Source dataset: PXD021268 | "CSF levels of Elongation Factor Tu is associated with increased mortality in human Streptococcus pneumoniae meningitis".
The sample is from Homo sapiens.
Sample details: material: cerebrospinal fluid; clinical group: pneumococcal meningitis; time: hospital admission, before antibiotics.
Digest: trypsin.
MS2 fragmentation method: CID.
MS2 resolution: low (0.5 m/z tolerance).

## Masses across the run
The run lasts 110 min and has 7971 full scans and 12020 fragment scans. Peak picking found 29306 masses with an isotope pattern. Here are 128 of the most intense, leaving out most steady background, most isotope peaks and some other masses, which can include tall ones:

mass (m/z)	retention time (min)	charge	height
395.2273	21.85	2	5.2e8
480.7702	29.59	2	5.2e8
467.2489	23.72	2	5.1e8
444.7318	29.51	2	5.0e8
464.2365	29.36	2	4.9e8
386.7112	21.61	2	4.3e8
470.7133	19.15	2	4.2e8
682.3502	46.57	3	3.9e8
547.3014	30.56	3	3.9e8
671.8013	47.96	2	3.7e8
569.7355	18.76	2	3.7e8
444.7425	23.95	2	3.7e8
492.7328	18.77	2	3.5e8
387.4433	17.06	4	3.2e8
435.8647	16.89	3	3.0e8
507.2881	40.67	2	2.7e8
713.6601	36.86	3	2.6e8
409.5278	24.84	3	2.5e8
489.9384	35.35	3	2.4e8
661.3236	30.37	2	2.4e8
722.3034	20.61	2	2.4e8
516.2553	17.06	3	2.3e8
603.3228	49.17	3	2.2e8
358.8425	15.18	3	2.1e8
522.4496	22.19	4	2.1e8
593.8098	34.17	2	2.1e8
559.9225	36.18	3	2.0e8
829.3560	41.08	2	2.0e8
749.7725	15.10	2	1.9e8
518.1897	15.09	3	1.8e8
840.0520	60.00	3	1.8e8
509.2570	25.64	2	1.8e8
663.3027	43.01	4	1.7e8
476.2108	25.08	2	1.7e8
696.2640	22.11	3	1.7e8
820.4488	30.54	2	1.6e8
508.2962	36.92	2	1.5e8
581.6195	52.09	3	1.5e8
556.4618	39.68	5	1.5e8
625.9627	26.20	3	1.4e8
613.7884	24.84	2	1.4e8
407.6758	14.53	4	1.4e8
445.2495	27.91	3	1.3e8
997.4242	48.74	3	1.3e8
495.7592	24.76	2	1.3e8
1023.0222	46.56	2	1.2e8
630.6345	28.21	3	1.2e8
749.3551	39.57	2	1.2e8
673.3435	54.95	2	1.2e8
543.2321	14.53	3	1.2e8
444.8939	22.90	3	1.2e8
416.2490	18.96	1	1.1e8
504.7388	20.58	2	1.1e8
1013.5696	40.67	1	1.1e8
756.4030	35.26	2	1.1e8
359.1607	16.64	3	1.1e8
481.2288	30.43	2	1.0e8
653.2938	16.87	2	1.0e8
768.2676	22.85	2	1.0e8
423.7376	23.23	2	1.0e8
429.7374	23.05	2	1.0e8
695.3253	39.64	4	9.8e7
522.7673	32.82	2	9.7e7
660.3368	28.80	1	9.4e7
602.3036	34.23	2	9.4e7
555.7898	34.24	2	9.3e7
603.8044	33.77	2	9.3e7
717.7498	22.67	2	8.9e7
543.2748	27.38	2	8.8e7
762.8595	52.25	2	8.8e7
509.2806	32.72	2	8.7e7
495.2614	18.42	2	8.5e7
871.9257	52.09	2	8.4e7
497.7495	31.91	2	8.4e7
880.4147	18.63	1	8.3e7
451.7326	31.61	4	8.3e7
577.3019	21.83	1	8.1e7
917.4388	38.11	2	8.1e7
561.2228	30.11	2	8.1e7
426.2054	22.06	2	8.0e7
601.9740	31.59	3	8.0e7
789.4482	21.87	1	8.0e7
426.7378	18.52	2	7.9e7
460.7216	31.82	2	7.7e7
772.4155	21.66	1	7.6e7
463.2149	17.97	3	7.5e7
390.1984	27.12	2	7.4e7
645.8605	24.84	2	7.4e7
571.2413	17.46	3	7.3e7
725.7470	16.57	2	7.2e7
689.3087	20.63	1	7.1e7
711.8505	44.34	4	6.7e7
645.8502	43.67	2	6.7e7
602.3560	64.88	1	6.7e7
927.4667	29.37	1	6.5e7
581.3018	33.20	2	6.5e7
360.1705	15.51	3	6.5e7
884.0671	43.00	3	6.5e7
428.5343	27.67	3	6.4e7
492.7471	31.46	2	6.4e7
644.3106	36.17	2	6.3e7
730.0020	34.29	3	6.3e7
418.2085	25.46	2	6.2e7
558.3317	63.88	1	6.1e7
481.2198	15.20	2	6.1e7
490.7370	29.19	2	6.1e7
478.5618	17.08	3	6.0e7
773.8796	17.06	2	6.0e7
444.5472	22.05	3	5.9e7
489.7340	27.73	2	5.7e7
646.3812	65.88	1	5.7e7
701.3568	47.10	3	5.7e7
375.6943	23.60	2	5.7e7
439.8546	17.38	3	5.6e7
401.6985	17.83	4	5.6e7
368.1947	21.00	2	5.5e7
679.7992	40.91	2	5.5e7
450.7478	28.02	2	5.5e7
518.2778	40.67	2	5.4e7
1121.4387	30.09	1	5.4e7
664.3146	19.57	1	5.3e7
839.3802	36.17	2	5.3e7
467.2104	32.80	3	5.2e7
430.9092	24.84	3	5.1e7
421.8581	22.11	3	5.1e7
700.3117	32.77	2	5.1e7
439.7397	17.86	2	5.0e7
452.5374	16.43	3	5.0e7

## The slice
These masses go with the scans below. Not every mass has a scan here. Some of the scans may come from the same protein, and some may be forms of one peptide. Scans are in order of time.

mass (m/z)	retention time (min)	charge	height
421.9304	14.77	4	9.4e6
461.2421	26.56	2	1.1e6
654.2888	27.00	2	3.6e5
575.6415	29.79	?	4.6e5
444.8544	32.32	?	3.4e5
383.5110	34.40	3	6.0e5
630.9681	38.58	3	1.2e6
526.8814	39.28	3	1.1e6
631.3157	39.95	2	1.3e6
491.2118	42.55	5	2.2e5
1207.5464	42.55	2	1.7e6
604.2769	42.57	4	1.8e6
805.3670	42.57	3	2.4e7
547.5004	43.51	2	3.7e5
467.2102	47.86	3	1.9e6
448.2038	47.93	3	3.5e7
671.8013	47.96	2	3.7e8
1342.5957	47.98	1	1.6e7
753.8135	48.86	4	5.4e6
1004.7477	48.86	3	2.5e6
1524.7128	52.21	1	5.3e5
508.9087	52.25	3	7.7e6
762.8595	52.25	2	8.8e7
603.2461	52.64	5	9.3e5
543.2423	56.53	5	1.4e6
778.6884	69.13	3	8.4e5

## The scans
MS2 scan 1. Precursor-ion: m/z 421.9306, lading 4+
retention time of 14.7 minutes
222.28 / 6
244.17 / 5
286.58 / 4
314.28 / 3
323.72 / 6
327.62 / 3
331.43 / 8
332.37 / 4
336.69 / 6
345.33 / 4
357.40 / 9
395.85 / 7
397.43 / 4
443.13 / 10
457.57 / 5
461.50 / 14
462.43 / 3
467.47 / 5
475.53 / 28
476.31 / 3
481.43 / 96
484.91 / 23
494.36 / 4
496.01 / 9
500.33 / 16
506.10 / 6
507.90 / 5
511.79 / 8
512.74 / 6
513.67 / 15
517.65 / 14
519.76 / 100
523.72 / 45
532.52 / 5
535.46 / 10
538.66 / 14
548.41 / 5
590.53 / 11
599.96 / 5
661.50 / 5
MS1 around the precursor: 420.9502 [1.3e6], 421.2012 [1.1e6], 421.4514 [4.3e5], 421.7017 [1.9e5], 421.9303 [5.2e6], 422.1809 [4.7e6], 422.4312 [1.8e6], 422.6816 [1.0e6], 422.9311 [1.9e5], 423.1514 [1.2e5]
Proposed sequence: no peptide assigned

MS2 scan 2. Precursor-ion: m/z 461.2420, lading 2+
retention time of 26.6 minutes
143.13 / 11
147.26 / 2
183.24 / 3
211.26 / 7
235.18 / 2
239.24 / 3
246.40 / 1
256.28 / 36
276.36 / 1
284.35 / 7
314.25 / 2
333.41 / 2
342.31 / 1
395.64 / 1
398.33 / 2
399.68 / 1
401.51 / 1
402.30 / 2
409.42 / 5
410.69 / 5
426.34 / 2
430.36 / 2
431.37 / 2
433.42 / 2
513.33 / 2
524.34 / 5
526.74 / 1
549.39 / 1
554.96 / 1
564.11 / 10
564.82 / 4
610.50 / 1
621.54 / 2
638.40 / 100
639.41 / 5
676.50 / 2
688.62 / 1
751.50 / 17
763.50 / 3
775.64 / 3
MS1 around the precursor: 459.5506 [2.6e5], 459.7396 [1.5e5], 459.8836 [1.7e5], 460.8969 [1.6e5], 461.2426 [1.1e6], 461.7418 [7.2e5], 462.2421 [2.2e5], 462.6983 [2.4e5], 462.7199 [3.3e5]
Proposed sequence: (+57.02)-LINDYVK, strong
From: Alpha-1-antichymotrypsin (SERPINA3, P01011)
Peak identities:
a1: 143.13
a2: 256.28
b2: 284.35
y3: 409.42
b4: 513.33
y4: 524.34
y5: 638.40
y5 iso1: 639.41
b5: 676.50
y6: 751.50

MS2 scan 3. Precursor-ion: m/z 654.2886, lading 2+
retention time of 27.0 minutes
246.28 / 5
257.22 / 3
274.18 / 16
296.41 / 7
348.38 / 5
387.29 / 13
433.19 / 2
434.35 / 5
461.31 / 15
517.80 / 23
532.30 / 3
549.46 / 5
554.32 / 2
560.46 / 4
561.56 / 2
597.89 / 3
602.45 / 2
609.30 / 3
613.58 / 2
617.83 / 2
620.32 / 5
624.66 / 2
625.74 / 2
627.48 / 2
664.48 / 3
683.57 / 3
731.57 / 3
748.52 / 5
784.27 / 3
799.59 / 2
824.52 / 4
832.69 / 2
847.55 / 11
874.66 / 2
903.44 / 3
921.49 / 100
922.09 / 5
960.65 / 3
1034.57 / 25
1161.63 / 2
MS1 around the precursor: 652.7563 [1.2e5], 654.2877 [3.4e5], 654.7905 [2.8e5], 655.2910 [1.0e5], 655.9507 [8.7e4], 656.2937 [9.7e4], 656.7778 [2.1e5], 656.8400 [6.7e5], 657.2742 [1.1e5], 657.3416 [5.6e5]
Proposed sequence: IC(+57.02)LPC(+57.02)TEGTTR, very strong
From: Complement factor B (CFB, P00751)
Peak identities:
a2: 246.28
b2: 274.18
b3: 387.29
y4: 434.35
y8 2+: 461.31
y9 2+: 517.80
y10 2+: 597.89
y6: 664.48
y7: 824.52
y8: 921.49
y9: 1034.57

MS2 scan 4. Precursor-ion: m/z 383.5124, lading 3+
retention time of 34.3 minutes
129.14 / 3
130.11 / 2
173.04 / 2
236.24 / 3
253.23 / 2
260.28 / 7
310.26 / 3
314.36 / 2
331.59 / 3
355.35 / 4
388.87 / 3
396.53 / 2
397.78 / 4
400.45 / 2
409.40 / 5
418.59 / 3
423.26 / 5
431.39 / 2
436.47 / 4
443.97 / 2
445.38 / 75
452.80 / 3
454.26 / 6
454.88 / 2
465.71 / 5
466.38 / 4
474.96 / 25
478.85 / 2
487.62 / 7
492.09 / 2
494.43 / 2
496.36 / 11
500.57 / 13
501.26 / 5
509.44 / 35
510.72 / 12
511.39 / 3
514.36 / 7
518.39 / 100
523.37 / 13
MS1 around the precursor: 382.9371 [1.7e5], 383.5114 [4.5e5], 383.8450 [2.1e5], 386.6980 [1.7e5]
Proposed sequence: no reliable match

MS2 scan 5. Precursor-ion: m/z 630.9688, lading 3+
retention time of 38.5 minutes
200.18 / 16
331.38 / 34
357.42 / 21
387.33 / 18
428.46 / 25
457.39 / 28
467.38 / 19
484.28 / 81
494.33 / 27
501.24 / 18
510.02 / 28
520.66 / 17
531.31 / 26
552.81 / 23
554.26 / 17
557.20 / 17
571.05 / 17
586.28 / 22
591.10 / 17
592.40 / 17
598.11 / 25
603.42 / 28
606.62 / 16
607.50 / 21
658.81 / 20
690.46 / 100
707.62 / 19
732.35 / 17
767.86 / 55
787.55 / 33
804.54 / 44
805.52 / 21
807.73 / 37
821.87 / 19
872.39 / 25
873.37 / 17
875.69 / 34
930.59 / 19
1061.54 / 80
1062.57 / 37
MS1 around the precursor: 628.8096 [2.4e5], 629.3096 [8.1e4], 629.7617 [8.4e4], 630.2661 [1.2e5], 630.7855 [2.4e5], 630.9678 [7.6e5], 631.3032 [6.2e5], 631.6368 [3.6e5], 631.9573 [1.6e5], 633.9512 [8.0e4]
Proposed sequence: unassigned

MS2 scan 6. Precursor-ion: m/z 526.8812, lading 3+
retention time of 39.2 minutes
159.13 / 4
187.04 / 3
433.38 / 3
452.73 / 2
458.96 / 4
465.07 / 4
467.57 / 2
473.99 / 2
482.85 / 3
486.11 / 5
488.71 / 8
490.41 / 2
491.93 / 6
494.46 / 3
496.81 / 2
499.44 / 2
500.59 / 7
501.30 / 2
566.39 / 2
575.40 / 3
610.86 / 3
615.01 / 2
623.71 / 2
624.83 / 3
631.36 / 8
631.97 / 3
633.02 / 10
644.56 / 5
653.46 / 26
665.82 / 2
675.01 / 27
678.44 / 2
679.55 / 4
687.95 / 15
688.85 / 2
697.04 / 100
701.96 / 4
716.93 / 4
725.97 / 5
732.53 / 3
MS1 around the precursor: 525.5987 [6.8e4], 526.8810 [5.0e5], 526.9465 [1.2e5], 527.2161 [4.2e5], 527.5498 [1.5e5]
Proposed sequence: YDLDFKSPTDPSR plus a calcium ion in place of two protons (+37.947 Da), site not determined, very weak
From: Gamma-enolase (ENO2, P09104), if the peptide is right
Peak identities:
b10 2+: 610.86
y11 2+: 631.97

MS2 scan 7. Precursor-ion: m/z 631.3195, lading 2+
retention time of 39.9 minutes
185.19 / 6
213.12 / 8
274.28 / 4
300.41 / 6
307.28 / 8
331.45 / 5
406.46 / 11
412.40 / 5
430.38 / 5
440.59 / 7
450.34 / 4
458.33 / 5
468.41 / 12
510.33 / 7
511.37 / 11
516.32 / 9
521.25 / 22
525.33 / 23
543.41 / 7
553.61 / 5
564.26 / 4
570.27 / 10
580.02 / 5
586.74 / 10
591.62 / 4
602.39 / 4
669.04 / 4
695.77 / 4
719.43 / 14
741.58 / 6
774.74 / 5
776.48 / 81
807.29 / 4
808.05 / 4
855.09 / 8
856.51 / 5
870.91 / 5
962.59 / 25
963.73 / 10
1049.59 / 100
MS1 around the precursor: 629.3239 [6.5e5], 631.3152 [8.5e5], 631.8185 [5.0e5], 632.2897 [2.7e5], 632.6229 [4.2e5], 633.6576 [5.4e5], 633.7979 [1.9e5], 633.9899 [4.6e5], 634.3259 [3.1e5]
Proposed sequence: VISWGVVDVC(+57.02)K, very strong
From: Complement factor B (CFB, P00751)
Peak identities:
a2: 185.19
b2: 213.12
b3: 300.41
y2: 307.28
y3: 406.46
a4: 458.33
b4-H2O: 468.41
y9-H2O 2+: 516.32
y4: 521.25
y9 2+ or b5-H2O: 525.33
b5: 543.41
y5-H2O: 602.39
y6: 719.43
b7: 741.58
y7: 776.48
b8: 856.51
y8: 962.59
y8 iso1: 963.73
y9: 1049.59

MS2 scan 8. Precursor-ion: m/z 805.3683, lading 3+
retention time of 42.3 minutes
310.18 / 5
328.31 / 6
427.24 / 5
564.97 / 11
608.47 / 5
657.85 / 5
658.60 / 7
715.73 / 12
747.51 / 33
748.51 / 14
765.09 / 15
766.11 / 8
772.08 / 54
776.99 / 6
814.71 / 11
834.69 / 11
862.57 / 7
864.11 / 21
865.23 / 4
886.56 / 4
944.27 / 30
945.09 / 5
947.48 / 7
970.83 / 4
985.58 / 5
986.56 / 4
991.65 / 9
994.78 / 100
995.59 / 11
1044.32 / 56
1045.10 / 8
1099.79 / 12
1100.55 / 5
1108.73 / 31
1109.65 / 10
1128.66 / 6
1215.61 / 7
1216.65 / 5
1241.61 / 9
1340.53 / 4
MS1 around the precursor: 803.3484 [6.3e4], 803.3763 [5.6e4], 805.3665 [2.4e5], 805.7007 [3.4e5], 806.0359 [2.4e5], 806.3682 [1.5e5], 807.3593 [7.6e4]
Proposed sequence: TPEVTC(+57.02)VVVDVSHEDPEVQFK, very strong
From: Immunoglobulin heavy constant gamma 3 (IGHG3, P01860)
Peak identities:
b3-H2O: 310.18
b3: 328.31
b4: 427.24
y9 2+: 564.97
y10 2+: 608.47
y12 2+: 715.73
y6: 747.51
y6 iso1: 748.51
y13 2+: 765.09
y20 3+: 772.08
b14 2+: 776.99
y14 2+: 814.71
b15 2+: 834.69
y7: 862.57
y15 2+: 864.11
b8: 886.56
y16 2+: 944.27
b17 2+: 947.48
b9: 985.58
y8: 991.65
y17 2+: 994.78
y18 2+: 1044.32
y19-H2O 2+: 1099.79
y19 2+: 1108.73
y9: 1128.66
y10: 1215.61
y10 iso1: 1216.65

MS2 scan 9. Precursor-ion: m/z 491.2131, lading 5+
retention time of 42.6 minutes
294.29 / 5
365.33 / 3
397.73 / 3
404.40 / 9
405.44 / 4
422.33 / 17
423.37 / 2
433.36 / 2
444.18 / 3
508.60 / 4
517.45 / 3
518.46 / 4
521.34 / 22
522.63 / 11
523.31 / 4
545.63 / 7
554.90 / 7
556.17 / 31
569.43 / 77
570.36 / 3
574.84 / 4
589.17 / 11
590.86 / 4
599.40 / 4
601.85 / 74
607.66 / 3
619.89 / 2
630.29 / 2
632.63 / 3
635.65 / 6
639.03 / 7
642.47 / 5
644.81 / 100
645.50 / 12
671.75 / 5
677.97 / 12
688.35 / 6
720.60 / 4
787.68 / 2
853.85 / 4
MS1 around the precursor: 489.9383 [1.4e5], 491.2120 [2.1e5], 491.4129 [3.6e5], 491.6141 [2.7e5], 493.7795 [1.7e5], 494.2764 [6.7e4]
Proposed sequence: TPEVTC(+57.02)VVVDVSHEDPEVQFK, carrying a calcium ion in place of two protons (+37.947 Da) at an undetermined site, weak
From: Immunoglobulin heavy constant gamma 3 (IGHG3, P01860), if the peptide is right
Peak identities:
y2: 294.29
y3-H2O: 404.40
y3: 422.33
y3 iso1: 423.37
y4: 521.34
y14 3+: 556.17
y15 3+: 589.17
b6: 688.35

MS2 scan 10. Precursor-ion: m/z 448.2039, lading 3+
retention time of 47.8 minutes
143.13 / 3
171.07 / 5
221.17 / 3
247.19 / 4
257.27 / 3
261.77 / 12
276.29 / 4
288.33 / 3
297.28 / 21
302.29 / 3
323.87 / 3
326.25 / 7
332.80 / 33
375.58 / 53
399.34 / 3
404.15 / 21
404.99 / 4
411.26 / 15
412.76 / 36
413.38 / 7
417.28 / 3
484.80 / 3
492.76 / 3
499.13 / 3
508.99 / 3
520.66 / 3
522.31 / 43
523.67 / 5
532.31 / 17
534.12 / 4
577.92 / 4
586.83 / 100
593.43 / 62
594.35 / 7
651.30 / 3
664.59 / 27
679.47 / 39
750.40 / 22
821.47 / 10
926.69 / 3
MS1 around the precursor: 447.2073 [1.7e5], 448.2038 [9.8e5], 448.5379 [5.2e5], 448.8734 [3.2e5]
Proposed sequence: AVMDDFAAFVEK, very strong
From: Albumin (ALB, P02768)
Peak identities:
a2: 143.13
b2: 171.07
y4 2+: 261.77
y2: 276.29
y5 2+: 297.28
b3: 302.29
y6 2+: 332.80
b7 2+ or y3: 375.58
b4-H2O: 399.34
b8 2+: 411.26
b4: 417.28
b9 2+: 484.80
y4: 522.31
b5: 532.31
y10-H2O 2+: 577.92
y10 2+: 586.83
y5: 593.43
y5 iso1: 594.35
y6: 664.59
b6: 679.47
b7: 750.40
b8: 821.47
y8: 926.69

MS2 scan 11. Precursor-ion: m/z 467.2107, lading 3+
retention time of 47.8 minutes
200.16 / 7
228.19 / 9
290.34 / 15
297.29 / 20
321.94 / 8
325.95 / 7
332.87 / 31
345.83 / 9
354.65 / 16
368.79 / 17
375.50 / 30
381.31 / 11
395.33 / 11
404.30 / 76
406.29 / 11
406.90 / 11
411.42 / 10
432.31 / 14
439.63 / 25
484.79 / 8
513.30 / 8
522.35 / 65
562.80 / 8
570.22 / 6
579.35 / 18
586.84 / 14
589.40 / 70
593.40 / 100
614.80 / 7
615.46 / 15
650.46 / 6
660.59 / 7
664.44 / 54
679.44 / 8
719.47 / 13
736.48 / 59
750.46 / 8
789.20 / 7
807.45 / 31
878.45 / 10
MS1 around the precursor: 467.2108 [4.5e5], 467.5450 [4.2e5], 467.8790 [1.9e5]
Against scan 10, the neutral mass is about 57.02 Da heavier. Recurring here: that scan's y4, y5, y5 2+, y6, y6 2+ and y10 2+. Moved by the same mass: scan 10's b2 to 228.19, b5 to 589.40, b6 to 736.48, b7 to 807.45, b8 to 878.45.
Proposed sequence: (+57.02)-AVMDDFAAFVEK, moderate
From: Albumin (ALB, P02768), if the peptide is right
Peak identities:
a2: 200.16
b2: 228.19
y5 2+: 297.29
y6 2+: 332.87
b6 2+: 368.79
y3: 375.50
b7-H2O 2+: 395.33
b7 2+: 404.30
y7 2+: 406.29
b8 2+: 439.63
b9 2+: 513.30
y4: 522.35
b10 2+: 562.80
y10 2+: 586.84
b5: 589.40
y5: 593.40
y6: 664.44
b6: 736.48
b7: 807.45
b8: 878.45

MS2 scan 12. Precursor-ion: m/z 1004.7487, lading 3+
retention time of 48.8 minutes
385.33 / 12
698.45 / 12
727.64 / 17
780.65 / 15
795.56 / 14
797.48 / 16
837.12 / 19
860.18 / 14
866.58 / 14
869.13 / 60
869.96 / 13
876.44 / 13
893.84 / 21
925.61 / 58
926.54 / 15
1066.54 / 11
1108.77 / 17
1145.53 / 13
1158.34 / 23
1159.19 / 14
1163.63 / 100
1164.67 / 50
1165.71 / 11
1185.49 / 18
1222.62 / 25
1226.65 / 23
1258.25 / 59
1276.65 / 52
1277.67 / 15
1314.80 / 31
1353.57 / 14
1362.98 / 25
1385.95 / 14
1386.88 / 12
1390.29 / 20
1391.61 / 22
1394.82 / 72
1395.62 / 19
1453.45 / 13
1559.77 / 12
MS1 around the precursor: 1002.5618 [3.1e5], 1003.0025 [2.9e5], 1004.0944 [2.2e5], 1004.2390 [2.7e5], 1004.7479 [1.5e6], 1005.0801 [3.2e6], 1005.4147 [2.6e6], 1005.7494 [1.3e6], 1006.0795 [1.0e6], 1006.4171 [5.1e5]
Proposed sequence: SHC(+57.02)IAEVENDEMPADLPSLAADFVESK + a potassium ion in place of a proton (+37.956 Da) (site open), strong
From: Albumin (ALB, P02768)
Peak identities:
b3: 385.33
b6: 698.45
b12 2+: 727.64
y15 2+: 780.65
y7: 795.56
b7: 797.48
y16-H2O 2+: 837.12
y8: 866.58
b15 2+: 869.13
b16 2+: 925.61
y10: 1066.54
y20 2+: 1108.77
y21 2+: 1158.34
y11: 1163.63
y11 iso1: 1164.67
y22 2+: 1222.62
y23 2+: 1258.25
y12: 1276.65
y12 iso1: 1277.67
y24 2+: 1314.80
b25 2+: 1390.29
y13: 1391.61
y25 2+: 1394.82
b12: 1453.45
y15: 1559.77

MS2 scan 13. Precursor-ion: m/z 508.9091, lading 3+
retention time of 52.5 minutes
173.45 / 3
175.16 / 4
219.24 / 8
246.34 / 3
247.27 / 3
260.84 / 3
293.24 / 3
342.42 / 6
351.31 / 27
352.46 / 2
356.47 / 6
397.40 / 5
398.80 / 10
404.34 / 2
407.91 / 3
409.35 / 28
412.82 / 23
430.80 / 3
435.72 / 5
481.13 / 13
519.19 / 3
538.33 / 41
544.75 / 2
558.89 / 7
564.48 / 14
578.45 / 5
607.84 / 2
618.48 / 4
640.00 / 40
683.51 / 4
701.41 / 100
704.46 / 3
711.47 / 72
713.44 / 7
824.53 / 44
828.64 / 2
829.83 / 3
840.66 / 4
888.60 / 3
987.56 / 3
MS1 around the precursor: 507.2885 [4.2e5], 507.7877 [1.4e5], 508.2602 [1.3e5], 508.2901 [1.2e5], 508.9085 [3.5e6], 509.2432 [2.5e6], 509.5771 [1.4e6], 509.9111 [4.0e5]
Proposed sequence: VFLGM(+15.99)FLYEYAR, very strong
From: Albumin (ALB, P02768)
Peak identities:
y1: 175.16
a2: 219.24
y2: 246.34
b2: 247.27
y5 2+: 351.31
b6 2+: 356.47
y6-H2O 2+: 398.80
y6 2+: 407.91
y3: 409.35
b7 2+: 412.82
y7 2+: 481.13
y4: 538.33
b9 2+: 558.89
b5: 564.48
y10 2+: 640.00
y5: 701.41
y11-H2O 2+: 704.46
b6: 711.47
y11 2+: 713.44
b7: 824.53
b8: 987.56

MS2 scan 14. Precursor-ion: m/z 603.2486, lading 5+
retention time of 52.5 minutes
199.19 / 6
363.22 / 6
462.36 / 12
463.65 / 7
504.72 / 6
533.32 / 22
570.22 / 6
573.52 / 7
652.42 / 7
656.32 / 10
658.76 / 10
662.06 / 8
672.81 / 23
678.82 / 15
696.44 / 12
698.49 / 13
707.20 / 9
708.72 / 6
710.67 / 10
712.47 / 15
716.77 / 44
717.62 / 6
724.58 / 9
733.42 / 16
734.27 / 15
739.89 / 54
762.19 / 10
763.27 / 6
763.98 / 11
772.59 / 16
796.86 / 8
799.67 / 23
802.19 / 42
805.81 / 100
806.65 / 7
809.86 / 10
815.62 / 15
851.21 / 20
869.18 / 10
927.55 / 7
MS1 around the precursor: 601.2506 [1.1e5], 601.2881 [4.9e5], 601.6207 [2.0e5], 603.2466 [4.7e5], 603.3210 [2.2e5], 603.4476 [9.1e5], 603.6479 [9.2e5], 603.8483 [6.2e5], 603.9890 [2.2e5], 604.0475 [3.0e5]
Proposed sequence: SHC(+57.02)IAEVENDEMPADLPSLAADFVESK with a calcium ion in place of two protons (+37.947 Da) (unlocalised), weak
From: Albumin (ALB, P02768), if the peptide is right
Peak identities:
y3: 363.22
y4: 462.36
b8 2+: 463.65
b11 2+: 662.06
y13 2+: 696.44
b6: 698.49
y6: 724.58
b14-H2O 2+ or b22 3+: 802.19
b15 2+: 869.18

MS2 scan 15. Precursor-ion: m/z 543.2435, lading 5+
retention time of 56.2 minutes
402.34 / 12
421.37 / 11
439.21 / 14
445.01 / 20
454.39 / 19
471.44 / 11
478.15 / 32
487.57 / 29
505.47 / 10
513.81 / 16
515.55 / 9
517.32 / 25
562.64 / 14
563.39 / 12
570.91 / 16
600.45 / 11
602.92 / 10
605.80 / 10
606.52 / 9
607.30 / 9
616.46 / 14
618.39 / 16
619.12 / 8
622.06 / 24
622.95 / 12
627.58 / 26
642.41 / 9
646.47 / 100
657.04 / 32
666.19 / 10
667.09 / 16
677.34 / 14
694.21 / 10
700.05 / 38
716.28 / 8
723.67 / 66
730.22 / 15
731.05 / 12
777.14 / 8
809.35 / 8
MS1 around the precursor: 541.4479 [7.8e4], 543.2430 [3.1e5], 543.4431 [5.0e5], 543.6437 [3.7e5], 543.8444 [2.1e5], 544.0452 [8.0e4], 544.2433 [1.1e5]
Proposed sequence: RMPC(+57.02)AEDYLSVVLNQLC(+57.02)VLHEK with a calcium ion in place of two protons (+37.947 Da) (unlocalised), weak
From: Albumin (ALB, P02768), if the peptide is right
Peak identities:
y8 2+ or y13 3+: 513.81
y17 3+: 700.05
y18 3+: 723.67
b12 2+: 730.22
y19 3+: 777.14

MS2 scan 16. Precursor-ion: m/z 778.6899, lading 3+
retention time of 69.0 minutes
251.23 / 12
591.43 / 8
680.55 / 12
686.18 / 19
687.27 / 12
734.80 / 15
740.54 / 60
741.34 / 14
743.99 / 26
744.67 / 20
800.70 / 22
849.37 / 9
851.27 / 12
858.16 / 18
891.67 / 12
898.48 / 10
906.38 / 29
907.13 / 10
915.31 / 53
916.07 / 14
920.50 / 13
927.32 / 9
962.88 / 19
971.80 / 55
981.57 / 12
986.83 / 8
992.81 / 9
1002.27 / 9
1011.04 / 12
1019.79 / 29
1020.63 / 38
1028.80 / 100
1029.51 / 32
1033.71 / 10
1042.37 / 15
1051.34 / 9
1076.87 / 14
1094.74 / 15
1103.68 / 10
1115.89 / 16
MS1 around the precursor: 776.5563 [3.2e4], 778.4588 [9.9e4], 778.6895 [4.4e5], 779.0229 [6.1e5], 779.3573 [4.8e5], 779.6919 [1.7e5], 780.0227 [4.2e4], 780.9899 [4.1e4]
Proposed sequence: unassigned

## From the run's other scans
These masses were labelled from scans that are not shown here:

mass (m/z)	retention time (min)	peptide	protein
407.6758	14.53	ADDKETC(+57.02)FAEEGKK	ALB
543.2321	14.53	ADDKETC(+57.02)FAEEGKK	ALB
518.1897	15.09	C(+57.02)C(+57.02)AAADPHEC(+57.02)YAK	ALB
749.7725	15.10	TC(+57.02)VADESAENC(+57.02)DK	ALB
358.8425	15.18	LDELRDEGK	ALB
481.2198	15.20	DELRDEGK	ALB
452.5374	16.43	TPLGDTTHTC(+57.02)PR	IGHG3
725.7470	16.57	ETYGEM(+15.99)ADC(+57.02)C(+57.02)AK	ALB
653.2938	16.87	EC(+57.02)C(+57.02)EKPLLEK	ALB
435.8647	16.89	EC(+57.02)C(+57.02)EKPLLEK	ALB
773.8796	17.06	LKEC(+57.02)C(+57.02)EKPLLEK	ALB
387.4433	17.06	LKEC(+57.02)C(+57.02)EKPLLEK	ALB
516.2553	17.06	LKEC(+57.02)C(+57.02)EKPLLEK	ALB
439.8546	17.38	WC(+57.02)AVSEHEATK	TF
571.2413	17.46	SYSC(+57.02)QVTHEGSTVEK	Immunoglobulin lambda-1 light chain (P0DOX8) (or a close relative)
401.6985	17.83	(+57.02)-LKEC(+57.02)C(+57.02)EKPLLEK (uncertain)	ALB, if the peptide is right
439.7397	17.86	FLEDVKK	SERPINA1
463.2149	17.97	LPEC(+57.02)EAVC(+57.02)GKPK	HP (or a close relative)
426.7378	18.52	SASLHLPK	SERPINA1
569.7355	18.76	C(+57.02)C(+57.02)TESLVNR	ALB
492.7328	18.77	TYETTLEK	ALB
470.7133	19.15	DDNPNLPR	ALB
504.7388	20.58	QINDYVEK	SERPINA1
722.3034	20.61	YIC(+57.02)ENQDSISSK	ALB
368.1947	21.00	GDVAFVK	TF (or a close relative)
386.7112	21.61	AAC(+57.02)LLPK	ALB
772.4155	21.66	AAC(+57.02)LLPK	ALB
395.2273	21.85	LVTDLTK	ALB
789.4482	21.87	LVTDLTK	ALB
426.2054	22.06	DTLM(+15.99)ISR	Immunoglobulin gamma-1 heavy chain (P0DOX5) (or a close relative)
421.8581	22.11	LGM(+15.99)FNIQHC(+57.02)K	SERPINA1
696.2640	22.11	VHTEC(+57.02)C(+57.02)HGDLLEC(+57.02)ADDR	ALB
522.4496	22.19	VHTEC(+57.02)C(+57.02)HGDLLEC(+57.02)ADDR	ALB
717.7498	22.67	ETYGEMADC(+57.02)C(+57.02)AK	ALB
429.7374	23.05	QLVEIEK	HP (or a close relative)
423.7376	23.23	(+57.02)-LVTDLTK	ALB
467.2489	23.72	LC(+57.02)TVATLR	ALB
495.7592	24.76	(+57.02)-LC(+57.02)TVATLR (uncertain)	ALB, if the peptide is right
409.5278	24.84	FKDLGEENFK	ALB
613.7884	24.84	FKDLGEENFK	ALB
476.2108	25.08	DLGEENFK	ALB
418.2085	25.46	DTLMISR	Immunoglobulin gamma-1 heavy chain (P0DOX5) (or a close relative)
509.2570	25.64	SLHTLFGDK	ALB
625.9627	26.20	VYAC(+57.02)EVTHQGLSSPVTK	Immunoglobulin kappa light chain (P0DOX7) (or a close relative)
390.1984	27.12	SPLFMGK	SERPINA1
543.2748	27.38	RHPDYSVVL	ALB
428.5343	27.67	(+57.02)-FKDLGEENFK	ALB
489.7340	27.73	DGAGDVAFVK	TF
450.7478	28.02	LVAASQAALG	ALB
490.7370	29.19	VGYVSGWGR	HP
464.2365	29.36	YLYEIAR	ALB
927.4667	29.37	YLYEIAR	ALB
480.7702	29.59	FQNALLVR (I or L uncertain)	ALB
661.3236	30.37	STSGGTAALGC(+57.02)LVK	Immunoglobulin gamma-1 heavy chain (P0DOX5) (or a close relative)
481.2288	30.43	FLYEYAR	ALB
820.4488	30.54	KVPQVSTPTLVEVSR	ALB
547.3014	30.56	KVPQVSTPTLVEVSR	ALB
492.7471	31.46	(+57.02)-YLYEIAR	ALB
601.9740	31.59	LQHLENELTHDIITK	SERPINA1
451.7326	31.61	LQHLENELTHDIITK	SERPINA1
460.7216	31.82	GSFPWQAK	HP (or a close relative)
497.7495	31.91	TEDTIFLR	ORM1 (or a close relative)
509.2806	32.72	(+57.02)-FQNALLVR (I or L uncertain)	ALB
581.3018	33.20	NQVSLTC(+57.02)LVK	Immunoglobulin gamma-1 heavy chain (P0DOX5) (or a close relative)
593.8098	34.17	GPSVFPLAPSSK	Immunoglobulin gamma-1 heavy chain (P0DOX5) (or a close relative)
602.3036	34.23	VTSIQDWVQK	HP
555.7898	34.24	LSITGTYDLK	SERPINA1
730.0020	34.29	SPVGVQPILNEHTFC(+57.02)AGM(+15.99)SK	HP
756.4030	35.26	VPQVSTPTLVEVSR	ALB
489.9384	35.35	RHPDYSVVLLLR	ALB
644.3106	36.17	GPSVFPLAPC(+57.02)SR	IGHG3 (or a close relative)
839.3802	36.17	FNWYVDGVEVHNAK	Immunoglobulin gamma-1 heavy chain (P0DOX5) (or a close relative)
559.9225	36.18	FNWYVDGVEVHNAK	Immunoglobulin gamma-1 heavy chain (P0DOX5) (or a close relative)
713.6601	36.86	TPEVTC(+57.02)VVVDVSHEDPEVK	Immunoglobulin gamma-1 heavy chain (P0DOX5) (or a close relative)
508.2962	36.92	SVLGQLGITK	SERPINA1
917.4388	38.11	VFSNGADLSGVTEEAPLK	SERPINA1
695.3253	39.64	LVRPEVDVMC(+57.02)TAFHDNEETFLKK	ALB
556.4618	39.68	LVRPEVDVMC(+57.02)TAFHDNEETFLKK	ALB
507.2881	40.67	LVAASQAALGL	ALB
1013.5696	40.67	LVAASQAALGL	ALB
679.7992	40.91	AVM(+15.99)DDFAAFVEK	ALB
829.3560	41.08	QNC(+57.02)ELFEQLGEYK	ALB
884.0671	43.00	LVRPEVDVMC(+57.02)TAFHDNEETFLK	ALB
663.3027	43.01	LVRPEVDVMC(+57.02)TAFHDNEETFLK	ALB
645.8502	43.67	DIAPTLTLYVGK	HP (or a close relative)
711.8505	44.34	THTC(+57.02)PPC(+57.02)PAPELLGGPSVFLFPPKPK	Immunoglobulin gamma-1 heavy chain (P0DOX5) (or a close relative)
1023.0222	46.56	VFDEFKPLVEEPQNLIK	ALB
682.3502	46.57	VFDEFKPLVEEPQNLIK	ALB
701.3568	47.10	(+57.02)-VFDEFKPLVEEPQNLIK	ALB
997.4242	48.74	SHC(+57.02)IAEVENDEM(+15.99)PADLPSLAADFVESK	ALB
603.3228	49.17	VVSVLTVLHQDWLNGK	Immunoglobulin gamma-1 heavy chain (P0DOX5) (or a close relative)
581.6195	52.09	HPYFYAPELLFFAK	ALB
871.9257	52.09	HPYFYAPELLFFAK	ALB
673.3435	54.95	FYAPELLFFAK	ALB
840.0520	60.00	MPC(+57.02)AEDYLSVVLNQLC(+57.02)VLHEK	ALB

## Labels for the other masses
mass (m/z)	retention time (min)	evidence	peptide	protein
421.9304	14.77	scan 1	unlabelled	-
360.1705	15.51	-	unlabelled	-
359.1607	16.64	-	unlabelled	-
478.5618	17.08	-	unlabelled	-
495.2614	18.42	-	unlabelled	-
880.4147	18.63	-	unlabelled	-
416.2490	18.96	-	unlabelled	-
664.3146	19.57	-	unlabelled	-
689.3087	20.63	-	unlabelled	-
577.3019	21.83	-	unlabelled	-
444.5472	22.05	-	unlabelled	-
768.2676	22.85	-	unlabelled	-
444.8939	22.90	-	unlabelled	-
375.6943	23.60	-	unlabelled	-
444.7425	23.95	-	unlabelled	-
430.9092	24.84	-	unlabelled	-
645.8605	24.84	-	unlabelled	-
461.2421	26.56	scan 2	(+57.02)-LINDYVK	SERPINA3
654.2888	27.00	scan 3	IC(+57.02)LPC(+57.02)TEGTTR	CFB
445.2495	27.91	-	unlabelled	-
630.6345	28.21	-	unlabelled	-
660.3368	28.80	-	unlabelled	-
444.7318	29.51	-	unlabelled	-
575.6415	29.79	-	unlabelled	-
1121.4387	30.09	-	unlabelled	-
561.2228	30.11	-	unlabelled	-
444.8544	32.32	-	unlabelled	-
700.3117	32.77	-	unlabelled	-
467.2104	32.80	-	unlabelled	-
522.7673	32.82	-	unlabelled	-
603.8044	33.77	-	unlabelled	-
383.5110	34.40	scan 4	unlabelled	-
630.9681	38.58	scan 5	unlabelled	-
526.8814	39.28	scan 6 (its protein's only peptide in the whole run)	YDLDFKSPTDPSR, carrying a calcium ion in place of two protons (+37.947 Da) at an undetermined site (only a guess)	ENO2, if the peptide is right (rests on one peptide)
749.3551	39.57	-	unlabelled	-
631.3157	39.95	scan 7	VISWGVVDVC(+57.02)K	CFB
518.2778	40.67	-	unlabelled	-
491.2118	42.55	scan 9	TPEVTC(+57.02)VVVDVSHEDPEVQFK + a calcium ion in place of two protons (+37.947 Da) (site open) (only a guess)	IGHG3, if the peptide is right
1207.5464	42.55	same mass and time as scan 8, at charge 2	TPEVTC(+57.02)VVVDVSHEDPEVQFK	IGHG3
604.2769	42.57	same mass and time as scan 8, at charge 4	TPEVTC(+57.02)VVVDVSHEDPEVQFK	IGHG3
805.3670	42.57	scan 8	TPEVTC(+57.02)VVVDVSHEDPEVQFK	IGHG3
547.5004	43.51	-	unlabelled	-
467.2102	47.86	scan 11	(+57.02)-AVMDDFAAFVEK (uncertain)	ALB, if the peptide is right
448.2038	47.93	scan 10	AVMDDFAAFVEK	ALB
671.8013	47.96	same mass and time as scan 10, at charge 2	AVMDDFAAFVEK	ALB
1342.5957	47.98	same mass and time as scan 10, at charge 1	AVMDDFAAFVEK	ALB
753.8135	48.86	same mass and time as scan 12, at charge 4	SHC(+57.02)IAEVENDEMPADLPSLAADFVESK with a potassium ion in place of a proton (+37.956 Da) (unlocalised)	ALB
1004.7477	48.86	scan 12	SHC(+57.02)IAEVENDEMPADLPSLAADFVESK with a potassium ion in place of a proton (+37.956 Da); the site is not settled	ALB
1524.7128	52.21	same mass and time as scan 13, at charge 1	VFLGM(+15.99)FLYEYAR	ALB
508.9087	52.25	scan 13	VFLGM(+15.99)FLYEYAR	ALB
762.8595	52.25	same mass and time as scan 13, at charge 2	VFLGM(+15.99)FLYEYAR	ALB
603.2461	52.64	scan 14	SHC(+57.02)IAEVENDEMPADLPSLAADFVESK plus a calcium ion in place of two protons (+37.947 Da), site not determined (only a guess)	ALB, if the peptide is right
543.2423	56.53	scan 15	RMPC(+57.02)AEDYLSVVLNQLC(+57.02)VLHEK plus a calcium ion in place of two protons (+37.947 Da), site not determined (only a guess)	ALB, if the peptide is right
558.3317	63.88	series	probably an ethoxylated polymer, one of a series 44.026 Da apart in neutral mass	-
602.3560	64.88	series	probably an ethoxylated polymer, one of a series 44.026 Da apart in neutral mass	-
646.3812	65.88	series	probably an ethoxylated polymer, one of a series 44.026 Da apart in neutral mass	-
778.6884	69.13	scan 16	unlabelled	-

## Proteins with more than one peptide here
- Scans 3 and 7: 2 peptides of Complement factor B (CFB, P00751). These scans cover residues 595-605 and 716-726 of its 764 residues.
- Scans 10, 12 and 13: 3 peptides of Albumin (ALB, P02768). These scans cover residues 311-337, 349-360 and 570-581 of its 609 residues. Scans 11, 14 and 15 may belong here too.